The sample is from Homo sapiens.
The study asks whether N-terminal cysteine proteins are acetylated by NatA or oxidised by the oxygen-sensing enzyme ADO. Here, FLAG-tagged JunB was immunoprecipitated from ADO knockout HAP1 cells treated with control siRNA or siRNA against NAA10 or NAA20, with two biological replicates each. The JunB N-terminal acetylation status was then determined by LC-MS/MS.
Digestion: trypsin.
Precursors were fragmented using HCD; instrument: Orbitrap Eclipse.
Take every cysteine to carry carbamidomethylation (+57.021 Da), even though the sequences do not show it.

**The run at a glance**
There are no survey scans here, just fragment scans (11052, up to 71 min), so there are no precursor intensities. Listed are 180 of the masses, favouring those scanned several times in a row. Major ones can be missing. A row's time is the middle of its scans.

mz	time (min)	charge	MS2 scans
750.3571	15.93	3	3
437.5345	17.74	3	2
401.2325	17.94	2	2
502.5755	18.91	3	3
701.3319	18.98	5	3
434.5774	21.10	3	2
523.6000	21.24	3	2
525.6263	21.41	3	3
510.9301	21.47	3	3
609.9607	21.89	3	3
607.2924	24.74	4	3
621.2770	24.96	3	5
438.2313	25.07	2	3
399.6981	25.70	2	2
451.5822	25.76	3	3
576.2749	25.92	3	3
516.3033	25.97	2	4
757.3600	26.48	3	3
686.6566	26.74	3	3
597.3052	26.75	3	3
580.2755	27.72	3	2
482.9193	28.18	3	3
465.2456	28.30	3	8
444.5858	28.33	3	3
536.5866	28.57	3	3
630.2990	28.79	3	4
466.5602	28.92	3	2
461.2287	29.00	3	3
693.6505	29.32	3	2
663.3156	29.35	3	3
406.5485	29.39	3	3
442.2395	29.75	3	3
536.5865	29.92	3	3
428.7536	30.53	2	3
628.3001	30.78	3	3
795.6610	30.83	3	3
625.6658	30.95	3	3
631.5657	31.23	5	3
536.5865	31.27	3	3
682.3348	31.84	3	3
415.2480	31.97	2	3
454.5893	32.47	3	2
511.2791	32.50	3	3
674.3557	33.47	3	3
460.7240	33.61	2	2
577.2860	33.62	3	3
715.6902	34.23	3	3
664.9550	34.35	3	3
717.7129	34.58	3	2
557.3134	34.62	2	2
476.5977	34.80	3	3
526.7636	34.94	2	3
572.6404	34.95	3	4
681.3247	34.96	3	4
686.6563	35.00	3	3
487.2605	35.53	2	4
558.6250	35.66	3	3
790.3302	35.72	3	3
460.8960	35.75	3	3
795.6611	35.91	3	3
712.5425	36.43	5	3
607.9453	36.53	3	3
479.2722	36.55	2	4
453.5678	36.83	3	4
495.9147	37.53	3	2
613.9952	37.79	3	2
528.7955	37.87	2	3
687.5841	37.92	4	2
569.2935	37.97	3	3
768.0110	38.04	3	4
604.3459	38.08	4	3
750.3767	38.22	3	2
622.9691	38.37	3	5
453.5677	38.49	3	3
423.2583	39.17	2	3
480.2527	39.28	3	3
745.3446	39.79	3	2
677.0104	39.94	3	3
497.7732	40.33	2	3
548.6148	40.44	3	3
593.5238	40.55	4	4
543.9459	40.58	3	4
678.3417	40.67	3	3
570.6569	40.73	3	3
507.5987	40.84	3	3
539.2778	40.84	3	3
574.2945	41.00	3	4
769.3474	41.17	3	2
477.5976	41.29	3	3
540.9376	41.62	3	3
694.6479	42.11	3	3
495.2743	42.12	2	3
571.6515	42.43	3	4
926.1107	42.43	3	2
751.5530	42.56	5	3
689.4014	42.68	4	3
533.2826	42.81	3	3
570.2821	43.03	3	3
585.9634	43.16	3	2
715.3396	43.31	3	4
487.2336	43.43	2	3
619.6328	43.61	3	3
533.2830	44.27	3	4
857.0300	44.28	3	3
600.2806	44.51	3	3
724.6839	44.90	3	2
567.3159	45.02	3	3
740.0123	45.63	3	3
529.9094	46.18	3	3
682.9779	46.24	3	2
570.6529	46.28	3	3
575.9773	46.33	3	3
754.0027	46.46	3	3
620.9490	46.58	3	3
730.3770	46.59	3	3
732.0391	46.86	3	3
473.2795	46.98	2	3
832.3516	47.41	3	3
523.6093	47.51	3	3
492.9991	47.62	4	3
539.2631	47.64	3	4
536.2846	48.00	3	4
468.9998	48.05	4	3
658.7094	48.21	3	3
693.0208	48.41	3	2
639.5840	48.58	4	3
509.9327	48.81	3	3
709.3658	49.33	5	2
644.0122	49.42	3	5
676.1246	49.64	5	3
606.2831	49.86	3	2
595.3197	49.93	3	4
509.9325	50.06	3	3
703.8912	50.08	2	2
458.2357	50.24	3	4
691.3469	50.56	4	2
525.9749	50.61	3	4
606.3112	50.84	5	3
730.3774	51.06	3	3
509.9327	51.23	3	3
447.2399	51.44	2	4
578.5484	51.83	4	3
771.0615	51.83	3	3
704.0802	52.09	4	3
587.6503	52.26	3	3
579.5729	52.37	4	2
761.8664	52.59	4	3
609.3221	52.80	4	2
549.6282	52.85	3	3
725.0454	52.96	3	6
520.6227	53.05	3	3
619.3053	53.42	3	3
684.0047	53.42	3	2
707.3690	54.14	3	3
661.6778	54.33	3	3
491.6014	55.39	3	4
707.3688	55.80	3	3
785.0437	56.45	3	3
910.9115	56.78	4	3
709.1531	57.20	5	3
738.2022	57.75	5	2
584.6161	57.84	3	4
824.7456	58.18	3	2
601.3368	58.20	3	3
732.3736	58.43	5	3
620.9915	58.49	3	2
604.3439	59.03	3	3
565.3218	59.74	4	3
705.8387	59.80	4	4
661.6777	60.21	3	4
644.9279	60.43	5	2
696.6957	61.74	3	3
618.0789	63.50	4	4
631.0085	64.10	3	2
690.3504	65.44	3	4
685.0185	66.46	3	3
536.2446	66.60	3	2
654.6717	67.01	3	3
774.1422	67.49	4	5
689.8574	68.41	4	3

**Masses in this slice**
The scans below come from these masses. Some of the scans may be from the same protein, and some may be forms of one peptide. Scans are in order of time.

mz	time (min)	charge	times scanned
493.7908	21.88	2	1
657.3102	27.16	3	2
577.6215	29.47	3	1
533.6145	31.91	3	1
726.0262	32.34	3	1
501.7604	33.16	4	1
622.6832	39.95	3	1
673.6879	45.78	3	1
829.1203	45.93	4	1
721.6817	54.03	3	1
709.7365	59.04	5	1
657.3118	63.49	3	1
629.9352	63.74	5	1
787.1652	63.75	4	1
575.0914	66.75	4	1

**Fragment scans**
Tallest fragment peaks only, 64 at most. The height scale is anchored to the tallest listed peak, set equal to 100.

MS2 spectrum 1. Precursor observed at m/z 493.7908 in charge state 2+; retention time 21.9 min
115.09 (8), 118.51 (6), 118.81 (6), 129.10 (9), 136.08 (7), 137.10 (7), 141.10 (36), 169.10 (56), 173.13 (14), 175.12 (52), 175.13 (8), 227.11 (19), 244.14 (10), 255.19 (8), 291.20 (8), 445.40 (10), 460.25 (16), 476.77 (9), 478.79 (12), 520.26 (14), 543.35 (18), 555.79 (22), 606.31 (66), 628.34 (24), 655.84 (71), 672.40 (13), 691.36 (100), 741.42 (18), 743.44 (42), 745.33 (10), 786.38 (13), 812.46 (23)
Assignment: SRAEALLAR (prob. 0.99)
Protein: Leukocyte receptor cluster member 1 (LENG1, Q96BZ8)
Peak annotations: y1 (175.12), b2-NH3 (227.11), b2 (244.14), y5 (543.35), b6 (628.34), y6 (672.40), b7 (741.42), y7 (743.44), b8 (812.46)

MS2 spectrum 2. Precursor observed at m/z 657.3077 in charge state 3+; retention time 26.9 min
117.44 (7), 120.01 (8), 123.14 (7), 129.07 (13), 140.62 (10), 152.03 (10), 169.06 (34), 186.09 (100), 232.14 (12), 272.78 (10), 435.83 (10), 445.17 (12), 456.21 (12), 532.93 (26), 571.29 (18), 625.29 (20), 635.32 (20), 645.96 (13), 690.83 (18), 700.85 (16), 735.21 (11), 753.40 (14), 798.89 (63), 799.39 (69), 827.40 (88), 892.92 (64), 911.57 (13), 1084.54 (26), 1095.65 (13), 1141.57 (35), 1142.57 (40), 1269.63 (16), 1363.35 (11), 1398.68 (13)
Assignment: GQMGPTEQGPYAKTYEGR (prob. 0.99)
Protein: Chloride channel CLIC-like protein 1 (CLCC1, Q96S66)
Peak annotations: b2-NH3 (169.06), b2 (186.09), y2 (232.14), internal-PTEQ (456.21), y10++ (571.29), y5 (625.29), y11++ (635.32), y12-H2O++ (690.83), y6 (753.40), y14++ (798.89), y14++ 13C (799.39), y15++ (827.40), y16++ (892.92), y9 (1084.54), y10 (1141.57), y10 13C (1142.57), y11 (1269.63), y12 (1398.68)

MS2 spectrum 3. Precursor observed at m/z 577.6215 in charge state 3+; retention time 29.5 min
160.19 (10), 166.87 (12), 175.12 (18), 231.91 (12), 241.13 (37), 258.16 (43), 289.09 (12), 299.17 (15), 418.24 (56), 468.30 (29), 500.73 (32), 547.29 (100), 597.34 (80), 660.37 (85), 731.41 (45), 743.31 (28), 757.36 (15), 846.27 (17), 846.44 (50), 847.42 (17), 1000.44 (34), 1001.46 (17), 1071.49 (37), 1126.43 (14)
Assignment: TRPLECQDALETAAR (prob. 0.99)
Protein: ATP-binding cassette sub-family C member 5 (ABCC5, O15440)
Peak annotations: y1 (175.12), b2-NH3 (241.13), b2 (258.16), b5++ (299.17), y4 (418.24), b4 (468.30), b8++ (500.73), y5 (547.29), b5 (597.34), y6 (660.37), y7 (731.41), b6 (757.36), y8 (846.44), b8 (1000.44), b9 (1071.49)

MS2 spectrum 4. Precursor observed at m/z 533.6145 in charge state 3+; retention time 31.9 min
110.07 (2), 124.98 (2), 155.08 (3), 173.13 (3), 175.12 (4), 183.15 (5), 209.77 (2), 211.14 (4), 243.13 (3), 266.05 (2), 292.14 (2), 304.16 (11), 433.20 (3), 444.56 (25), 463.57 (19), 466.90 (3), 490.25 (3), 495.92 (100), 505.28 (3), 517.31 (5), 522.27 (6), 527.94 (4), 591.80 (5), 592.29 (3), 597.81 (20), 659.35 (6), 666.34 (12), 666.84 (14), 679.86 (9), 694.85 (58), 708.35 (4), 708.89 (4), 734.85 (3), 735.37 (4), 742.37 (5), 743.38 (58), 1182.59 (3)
Assignment: LPGHYLRSLEEER (prob. 0.99)
Protein: Large ribosomal subunit protein bL28m (MRPL28, Q13084)
Peak annotations: imm(H) (110.07), internal-PG (155.08), y1 (175.12), a2 (183.15), b2 (211.14), internal-PGH (292.14), y2 (304.16), y3 (433.20), y10+++ (444.56), y11+++ (463.57), y12+++ (495.92), parent-NH3+++ (527.94), y9++ (597.81), y10++ (666.34), y10++ 13C (666.84), y11++ (694.85), y12++ (743.38)

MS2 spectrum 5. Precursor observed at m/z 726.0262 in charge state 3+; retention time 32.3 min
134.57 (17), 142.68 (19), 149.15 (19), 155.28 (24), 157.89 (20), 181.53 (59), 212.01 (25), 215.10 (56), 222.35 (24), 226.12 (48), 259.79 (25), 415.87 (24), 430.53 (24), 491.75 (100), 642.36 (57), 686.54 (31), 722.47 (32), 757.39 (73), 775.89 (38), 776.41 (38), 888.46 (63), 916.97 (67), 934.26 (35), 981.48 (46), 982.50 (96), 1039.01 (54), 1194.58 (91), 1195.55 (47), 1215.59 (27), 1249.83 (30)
Assignment: VDEGPQPRSVEPQDAGPLER (prob. 0.90)
Protein: Opioid growth factor receptor (OGFR, Q9NZT2)
Peak annotations: b2 (215.10), internal-PQ (226.12), y9++ (491.75), y6 (642.36), y7 (757.39), y14++ (775.89), y16++ (888.46), y17++ (916.97), y18++ (981.48), y9 (982.50), y19++ (1039.01), b11 (1194.58)

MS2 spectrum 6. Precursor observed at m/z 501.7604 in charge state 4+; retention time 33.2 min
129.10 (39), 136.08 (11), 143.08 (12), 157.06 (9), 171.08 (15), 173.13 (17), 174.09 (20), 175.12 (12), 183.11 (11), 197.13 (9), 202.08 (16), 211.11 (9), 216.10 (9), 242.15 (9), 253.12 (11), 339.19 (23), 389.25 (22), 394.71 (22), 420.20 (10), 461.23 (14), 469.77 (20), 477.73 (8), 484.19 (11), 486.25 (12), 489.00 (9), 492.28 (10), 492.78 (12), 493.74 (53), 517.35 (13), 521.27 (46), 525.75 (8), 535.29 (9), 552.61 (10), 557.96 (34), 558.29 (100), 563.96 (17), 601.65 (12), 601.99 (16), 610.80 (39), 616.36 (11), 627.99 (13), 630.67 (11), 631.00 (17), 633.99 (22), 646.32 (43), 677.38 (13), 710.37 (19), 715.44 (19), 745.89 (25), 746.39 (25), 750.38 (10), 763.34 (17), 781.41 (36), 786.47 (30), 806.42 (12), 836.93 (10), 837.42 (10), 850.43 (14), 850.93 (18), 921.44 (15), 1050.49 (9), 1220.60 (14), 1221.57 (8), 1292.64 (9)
Assignment: NSLQAAKAGLEDECKTLR (prob. 0.99)
Protein: Transport and Golgi organization protein 1 homolog (MIA3, Q5JRA6)
Peak annotations: internal-AA (143.08), a2 (174.09), y1 (175.12), b2 (202.08), internal-LQ (242.15), y5++ (339.19), y3 (389.25), y6-H2O++ (394.71), y7++ (461.23), y4 (517.35), y14+++ (521.27), y8++ (525.75), y15+++ (563.96), y16+++ (601.65), y16+++ 13C (601.99), y10++ (610.80), y17+++ (630.67), y17+++ 13C (631.00), y11++ (646.32), y5 (677.38), y12++ (710.37), y13++ (745.89), y13++ 13C (746.39), y14++ (781.41), y6 (806.42), y15-NH3++ (836.93), y7 (921.44), y8 (1050.49), y10 (1220.60)

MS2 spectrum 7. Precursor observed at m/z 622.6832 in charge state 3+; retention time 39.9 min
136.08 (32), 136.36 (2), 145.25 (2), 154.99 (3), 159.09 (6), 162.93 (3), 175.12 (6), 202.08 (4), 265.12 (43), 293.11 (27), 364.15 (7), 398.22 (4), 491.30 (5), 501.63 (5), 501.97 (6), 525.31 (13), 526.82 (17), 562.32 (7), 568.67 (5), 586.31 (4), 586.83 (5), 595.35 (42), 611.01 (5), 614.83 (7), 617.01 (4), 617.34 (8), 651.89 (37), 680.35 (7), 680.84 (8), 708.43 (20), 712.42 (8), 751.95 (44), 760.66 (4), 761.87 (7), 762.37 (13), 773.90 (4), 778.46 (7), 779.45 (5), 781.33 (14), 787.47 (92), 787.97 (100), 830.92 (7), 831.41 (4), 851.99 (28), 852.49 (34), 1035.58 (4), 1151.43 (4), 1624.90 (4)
Assignment: YEASLIHALRPAGAQLR (prob. 0.99)
Protein: Wnt inhibitory factor 1 (WIF1, Q9Y5W5)
Peak annotations: imm(Y) (136.08), y1 (175.12), a2 (265.12), b2 (293.11), y9++ (491.30), y14+++ (501.63), y15+++ (525.31), y10++ (526.82), y11-NH3++ (586.83), y11++ (595.35), parent-NH3+++ (617.01), b11-H2O++ (617.34), y12++ (651.89), y13++ (708.43), y7 (712.42), y14++ (751.95), y15-H2O++ (778.46), y15++ (787.47), y15++ 13C (787.97), y16++ (851.99), y16++ 13C (852.49)

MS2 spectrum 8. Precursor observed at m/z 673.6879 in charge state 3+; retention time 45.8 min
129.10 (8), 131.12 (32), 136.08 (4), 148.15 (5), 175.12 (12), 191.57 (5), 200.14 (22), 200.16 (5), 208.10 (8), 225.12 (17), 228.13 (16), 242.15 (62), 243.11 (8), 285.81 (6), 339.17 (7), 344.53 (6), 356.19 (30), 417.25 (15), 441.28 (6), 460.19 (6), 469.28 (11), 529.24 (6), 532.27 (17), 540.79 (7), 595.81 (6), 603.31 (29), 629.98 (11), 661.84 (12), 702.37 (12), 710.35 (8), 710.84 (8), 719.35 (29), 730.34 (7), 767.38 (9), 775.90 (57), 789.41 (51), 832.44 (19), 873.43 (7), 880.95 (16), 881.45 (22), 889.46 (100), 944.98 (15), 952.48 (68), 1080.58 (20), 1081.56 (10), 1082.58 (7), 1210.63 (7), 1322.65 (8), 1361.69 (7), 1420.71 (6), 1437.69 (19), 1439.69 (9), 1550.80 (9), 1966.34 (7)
Assignment: LQNIIDNQKYSVADIER (prob. 0.99)
Protein: Kinetochore protein NDC80 homolog (NDC80, O14777)
Peak annotations: imm(Y) (136.08), y1 (175.12), internal-NI-CO (200.14), b2-NH3 (225.12), internal-NI (228.13), b2 (242.15), internal-QN (243.11), b3-NH3 (339.17), b3 (356.19), y3 (417.25), a4 (441.28), b4 (469.28), y4 (532.27), y9++ (540.79), y10-H2O++ (595.81), y5 (603.31), y11++ (661.84), y12-H2O++ (710.35), y12-NH3++ (710.84), y12++ (719.35), y13-NH3++ (767.38), y13++ (775.90), y7 (789.41), y14++ (832.44), y15-NH3++ (880.95), y15-NH3++ 13C (881.45), y15++ (889.46), y16-NH3++ (944.98), y8 (952.48), y9 (1080.58), y12 (1437.69), y13 (1550.80)

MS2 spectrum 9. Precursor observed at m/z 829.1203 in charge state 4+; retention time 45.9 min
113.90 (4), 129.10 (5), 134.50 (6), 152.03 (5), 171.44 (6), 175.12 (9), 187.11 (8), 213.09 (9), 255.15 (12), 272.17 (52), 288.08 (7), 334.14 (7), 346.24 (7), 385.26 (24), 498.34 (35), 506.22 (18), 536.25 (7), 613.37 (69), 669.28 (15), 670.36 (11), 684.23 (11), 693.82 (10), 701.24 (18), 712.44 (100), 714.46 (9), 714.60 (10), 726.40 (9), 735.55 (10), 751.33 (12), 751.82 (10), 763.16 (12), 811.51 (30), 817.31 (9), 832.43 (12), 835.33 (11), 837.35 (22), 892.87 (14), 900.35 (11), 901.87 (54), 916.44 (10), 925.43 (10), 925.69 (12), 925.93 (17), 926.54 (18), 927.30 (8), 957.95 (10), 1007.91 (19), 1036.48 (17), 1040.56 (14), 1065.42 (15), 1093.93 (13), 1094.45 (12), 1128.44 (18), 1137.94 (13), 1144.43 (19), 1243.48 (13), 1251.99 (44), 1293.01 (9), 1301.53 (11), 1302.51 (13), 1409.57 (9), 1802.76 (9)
Assignment: GISKHSTSGTDEGEDGDEPDDGSNDVVDLLPR (prob. 0.99)
Protein: Cytoskeleton-associated protein 5 (CKAP5, Q14008)
Peak annotations: y1 (175.12), internal-PD (213.09), y2-NH3 (255.15), y2 (272.17), internal-DGD (288.08), y3 (385.26), y4 (498.34), b11++ (536.25), y5 (613.37), b14++ (693.82), y6 (712.44), b15++ (751.33), y7 (811.51), b17++ (837.35), b18-H2O++ (892.87), b18++ (901.87), y8 (926.54), b20++ (1007.91), y9 (1040.56), b21++ (1065.42), b22++ (1093.93), b23-H2O++ (1128.44), b25-NH3++ (1243.48), b25++ (1251.99), b26-NH3++ (1293.01), b26++ (1301.53), b18 (1802.76)

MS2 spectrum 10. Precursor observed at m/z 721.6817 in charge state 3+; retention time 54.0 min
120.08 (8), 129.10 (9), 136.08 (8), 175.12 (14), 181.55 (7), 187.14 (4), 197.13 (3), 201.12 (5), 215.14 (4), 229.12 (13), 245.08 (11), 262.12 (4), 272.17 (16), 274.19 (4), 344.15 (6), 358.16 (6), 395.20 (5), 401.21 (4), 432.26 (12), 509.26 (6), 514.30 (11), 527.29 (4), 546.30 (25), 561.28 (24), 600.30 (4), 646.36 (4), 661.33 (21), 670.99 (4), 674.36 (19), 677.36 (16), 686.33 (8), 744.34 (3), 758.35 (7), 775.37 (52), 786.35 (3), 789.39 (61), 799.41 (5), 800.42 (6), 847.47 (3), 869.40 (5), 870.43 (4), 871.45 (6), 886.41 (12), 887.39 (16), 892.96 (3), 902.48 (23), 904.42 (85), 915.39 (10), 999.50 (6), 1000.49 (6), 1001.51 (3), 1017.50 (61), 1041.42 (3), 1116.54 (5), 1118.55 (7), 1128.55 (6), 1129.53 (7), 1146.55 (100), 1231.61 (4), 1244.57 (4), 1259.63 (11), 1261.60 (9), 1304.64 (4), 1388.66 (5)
Assignment: REFQLDLDEIENDNGTVR (prob. 0.99)
Protein: Cytoskeleton-associated protein 5 (CKAP5, Q14008)
Peak annotations: imm(F) (120.08), y1 (175.12), internal-TV (201.12), internal-LD (229.12), internal-DE (245.08), y2 (274.19), internal-DLD (344.15), internal-LDE (358.16), b6++ (395.20), y4 (432.26), b8++ (509.26), y5 (546.30), b4 (561.28), y6 (661.33), b5 (674.36), b11-NH3++ (686.33), y7-NH3 (758.35), y7 (775.37), b6 (789.39), y8-H2O (886.41), y8-NH3 (887.39), b7 (902.48), y8 (904.42), b8-H2O (999.50), b8-NH3 (1000.49), b8 (1017.50), a9 (1118.55), b9 (1146.55), b10 (1259.63)

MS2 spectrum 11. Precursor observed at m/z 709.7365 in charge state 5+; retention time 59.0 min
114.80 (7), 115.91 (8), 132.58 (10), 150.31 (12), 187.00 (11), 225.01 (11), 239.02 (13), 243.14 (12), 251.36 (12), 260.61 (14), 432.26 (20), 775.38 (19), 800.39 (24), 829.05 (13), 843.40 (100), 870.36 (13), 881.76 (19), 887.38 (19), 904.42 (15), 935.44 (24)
Compared with scan 10, the neutral mass is about 1381.62 Da heavier. The peaks in common include scan 10's y4, y7 and y8.
Assignment: SMSGHPEAAQMVRREFQLDLDEIENDNGTVR (prob. 0.60); alternatively something unlisted (prob. 0.40)
Protein: Cytoskeleton-associated protein 5 (CKAP5, Q14008), if the peptide is right
Peak annotations: internal-EI (243.14), y4 (432.26), y7 (775.38), b21+++ (800.39), b22+++ (843.40), y8 (904.42)

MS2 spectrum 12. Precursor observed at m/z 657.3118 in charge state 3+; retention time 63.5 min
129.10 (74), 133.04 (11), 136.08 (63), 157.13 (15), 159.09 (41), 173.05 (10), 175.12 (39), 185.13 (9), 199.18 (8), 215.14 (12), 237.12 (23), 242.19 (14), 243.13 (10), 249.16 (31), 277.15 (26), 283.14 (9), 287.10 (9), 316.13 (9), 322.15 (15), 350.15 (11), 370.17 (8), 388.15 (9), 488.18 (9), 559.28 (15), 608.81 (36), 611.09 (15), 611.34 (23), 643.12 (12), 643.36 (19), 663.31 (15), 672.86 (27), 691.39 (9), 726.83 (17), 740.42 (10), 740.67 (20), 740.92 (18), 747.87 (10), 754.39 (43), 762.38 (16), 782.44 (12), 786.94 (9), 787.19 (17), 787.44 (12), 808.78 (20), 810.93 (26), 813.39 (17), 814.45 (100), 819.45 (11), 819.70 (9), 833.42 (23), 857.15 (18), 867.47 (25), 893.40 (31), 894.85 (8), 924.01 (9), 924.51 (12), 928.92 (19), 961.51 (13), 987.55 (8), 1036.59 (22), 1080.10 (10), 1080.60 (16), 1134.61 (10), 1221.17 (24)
Assignment: LACMEEFQKAVELMDR (prob. 0.99)
Protein: Cytoskeleton-associated protein 5 (CKAP5, Q14008)
Peak annotations: imm(C(cam)) (133.04), a2 (157.13), y1 (175.12), b2 (185.13), y5 (663.31), y12++ (747.87), y6 (762.38), y13++ (813.39), y7 (833.42), y14++ (893.40), y15++ (928.92), y8 (961.51)

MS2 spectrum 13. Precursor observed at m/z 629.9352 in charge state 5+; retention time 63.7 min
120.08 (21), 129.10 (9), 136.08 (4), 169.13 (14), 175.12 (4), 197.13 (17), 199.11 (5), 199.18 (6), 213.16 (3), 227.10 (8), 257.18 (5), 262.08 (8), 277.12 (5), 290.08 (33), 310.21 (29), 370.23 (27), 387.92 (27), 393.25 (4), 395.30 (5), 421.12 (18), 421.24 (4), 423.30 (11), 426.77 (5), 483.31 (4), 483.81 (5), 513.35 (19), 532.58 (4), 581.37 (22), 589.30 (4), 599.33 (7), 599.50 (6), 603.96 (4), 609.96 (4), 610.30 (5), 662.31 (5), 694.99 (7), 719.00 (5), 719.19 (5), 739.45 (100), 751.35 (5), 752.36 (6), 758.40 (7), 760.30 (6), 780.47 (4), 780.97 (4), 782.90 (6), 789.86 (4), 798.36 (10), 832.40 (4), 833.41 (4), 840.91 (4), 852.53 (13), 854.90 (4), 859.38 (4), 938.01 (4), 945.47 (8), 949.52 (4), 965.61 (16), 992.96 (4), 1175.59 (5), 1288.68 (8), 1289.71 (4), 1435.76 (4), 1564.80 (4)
Assignment: CEMPELVQHKLDDIFEPVLIPEPKIR (prob. 0.90)
Protein: Cytoskeleton-associated protein 5 (CKAP5, Q14008)
Peak annotations: imm(F) (120.08), internal-PV-CO (169.13), y1 (175.12), internal-PV (197.13), internal-PE-CO (199.11), internal-LV (213.16), internal-PE (227.10), y4++ (257.18), a2 (262.08), internal-FE (277.12), b2 (290.08), internal-PVL (310.21), y6++ (370.23), y10+++ (387.92), b3 (421.12), internal-PVLI (423.30), y7++ (426.77), y8++ (483.31), y8++ 13C (483.81), y4 (513.35), b13+++ (532.58), y10++ (581.37), b16+++ (662.31), y6 (739.45), b6 (760.30), b13++ (798.36), y7 (852.53), b14++ (854.90), b7 (859.38), y8 (965.61), b16++ (992.96)

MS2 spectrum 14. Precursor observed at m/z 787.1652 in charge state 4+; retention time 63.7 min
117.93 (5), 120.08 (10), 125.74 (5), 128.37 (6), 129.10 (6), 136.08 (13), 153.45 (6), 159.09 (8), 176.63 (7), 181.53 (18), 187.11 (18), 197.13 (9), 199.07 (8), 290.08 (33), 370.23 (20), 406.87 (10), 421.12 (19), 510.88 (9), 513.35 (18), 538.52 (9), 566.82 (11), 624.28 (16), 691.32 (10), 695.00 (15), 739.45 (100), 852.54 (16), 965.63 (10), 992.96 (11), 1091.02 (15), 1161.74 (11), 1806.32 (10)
The same neutral mass as scan 13, in a different charge state and at about the same time. Shared peaks include scan 13's b2, b3, b16++, y4, y6, y6++, y7 and y8.
Assignment: CEMPELVQHKLDDIFEPVLIPEPKIR (prob. 0.90)
Protein: Cytoskeleton-associated protein 5 (CKAP5, Q14008)
Peak annotations: imm(F) (120.08), internal-PV (197.13), b2 (290.08), y6++ (370.23), b3 (421.12), y4 (513.35), y6 (739.45), y7 (852.54), y8 (965.63), b16++ (992.96), b18++ (1091.02), y10 (1161.74)

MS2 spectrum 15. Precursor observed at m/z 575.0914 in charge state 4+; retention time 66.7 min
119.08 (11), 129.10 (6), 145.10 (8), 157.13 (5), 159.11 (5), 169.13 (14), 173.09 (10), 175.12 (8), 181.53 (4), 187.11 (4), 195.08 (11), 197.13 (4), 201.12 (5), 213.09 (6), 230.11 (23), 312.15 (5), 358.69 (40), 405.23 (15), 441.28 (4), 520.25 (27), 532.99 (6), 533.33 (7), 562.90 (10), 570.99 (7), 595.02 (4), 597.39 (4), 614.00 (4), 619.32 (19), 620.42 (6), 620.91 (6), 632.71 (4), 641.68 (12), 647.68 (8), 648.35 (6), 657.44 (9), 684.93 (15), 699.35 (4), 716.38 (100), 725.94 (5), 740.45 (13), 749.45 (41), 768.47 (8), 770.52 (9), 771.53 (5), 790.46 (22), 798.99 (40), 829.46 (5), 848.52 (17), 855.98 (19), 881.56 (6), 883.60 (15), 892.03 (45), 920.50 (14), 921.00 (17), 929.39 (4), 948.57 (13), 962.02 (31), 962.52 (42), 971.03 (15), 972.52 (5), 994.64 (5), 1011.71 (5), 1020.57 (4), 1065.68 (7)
Assignment: TQTAISVVEEDLKLLQLKLR (prob. 0.99)
Protein: Transport and Golgi organization protein 1 homolog (MIA3, Q5JRA6)
Peak annotations: y1 (175.12), b2-NH3 (213.09), b2 (230.11), y13+++ (532.99), y13+++ 13C (533.33), y9++ (562.90), y15+++ (595.02), y10++ (620.42), y10++ 13C (620.91), y16+++ (632.71), y5 (657.44), y11++ (684.93), b13-NH3++ (699.35), y12-H2O++ (740.45), y12++ (749.45), y6 (770.52), y13-NH3++ (790.46), y13++ (798.99), y14++ (848.52), y7 (883.60), y15++ (892.03), y16++ (948.57), y8 (1011.71)

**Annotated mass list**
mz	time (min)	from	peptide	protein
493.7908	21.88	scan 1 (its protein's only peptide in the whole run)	SRAEALLAR	LENG1 (rests on one peptide)
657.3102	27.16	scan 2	GQMGPTEQGPYAKTYEGR	CLCC1
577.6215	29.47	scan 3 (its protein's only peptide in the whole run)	TRPLECQDALETAAR	ABCC5 (rests on one peptide)
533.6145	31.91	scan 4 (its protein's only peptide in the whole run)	LPGHYLRSLEEER	MRPL28 (rests on one peptide)
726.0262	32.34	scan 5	VDEGPQPRSVEPQDAGPLER	OGFR
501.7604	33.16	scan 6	NSLQAAKAGLEDECKTLR	MIA3
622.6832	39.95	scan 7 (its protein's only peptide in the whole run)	YEASLIHALRPAGAQLR	WIF1 (rests on one peptide)
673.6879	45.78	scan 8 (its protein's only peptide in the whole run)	LQNIIDNQKYSVADIER	NDC80 (rests on one peptide)
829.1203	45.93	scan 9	GISKHSTSGTDEGEDGDEPDDGSNDVVDLLPR	CKAP5
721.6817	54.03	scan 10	REFQLDLDEIENDNGTVR	CKAP5
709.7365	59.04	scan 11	SMSGHPEAAQMVRREFQLDLDEIENDNGTVR (uncertain)	CKAP5, if the peptide is right
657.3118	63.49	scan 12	LACMEEFQKAVELMDR	CKAP5
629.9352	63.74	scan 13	CEMPELVQHKLDDIFEPVLIPEPKIR	CKAP5
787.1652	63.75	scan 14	CEMPELVQHKLDDIFEPVLIPEPKIR	CKAP5
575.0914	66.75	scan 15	TQTAISVVEEDLKLLQLKLR	MIA3

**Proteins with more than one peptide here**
- Scans 6 and 15: 2 peptides of Transport and Golgi organization protein 1 homolog (MIA3, Q5JRA6). These scans cover residues 1460-1479 and 1500-1517 of its 1907 residues.
- Scans 9, 10, 12, 13 and 14: 4 peptides of Cytoskeleton-associated protein 5 (CKAP5, Q14008). These scans cover residues 617-632, 823-854 and 1482-1525 of its 2032 residues. Scan 11 may belong here too.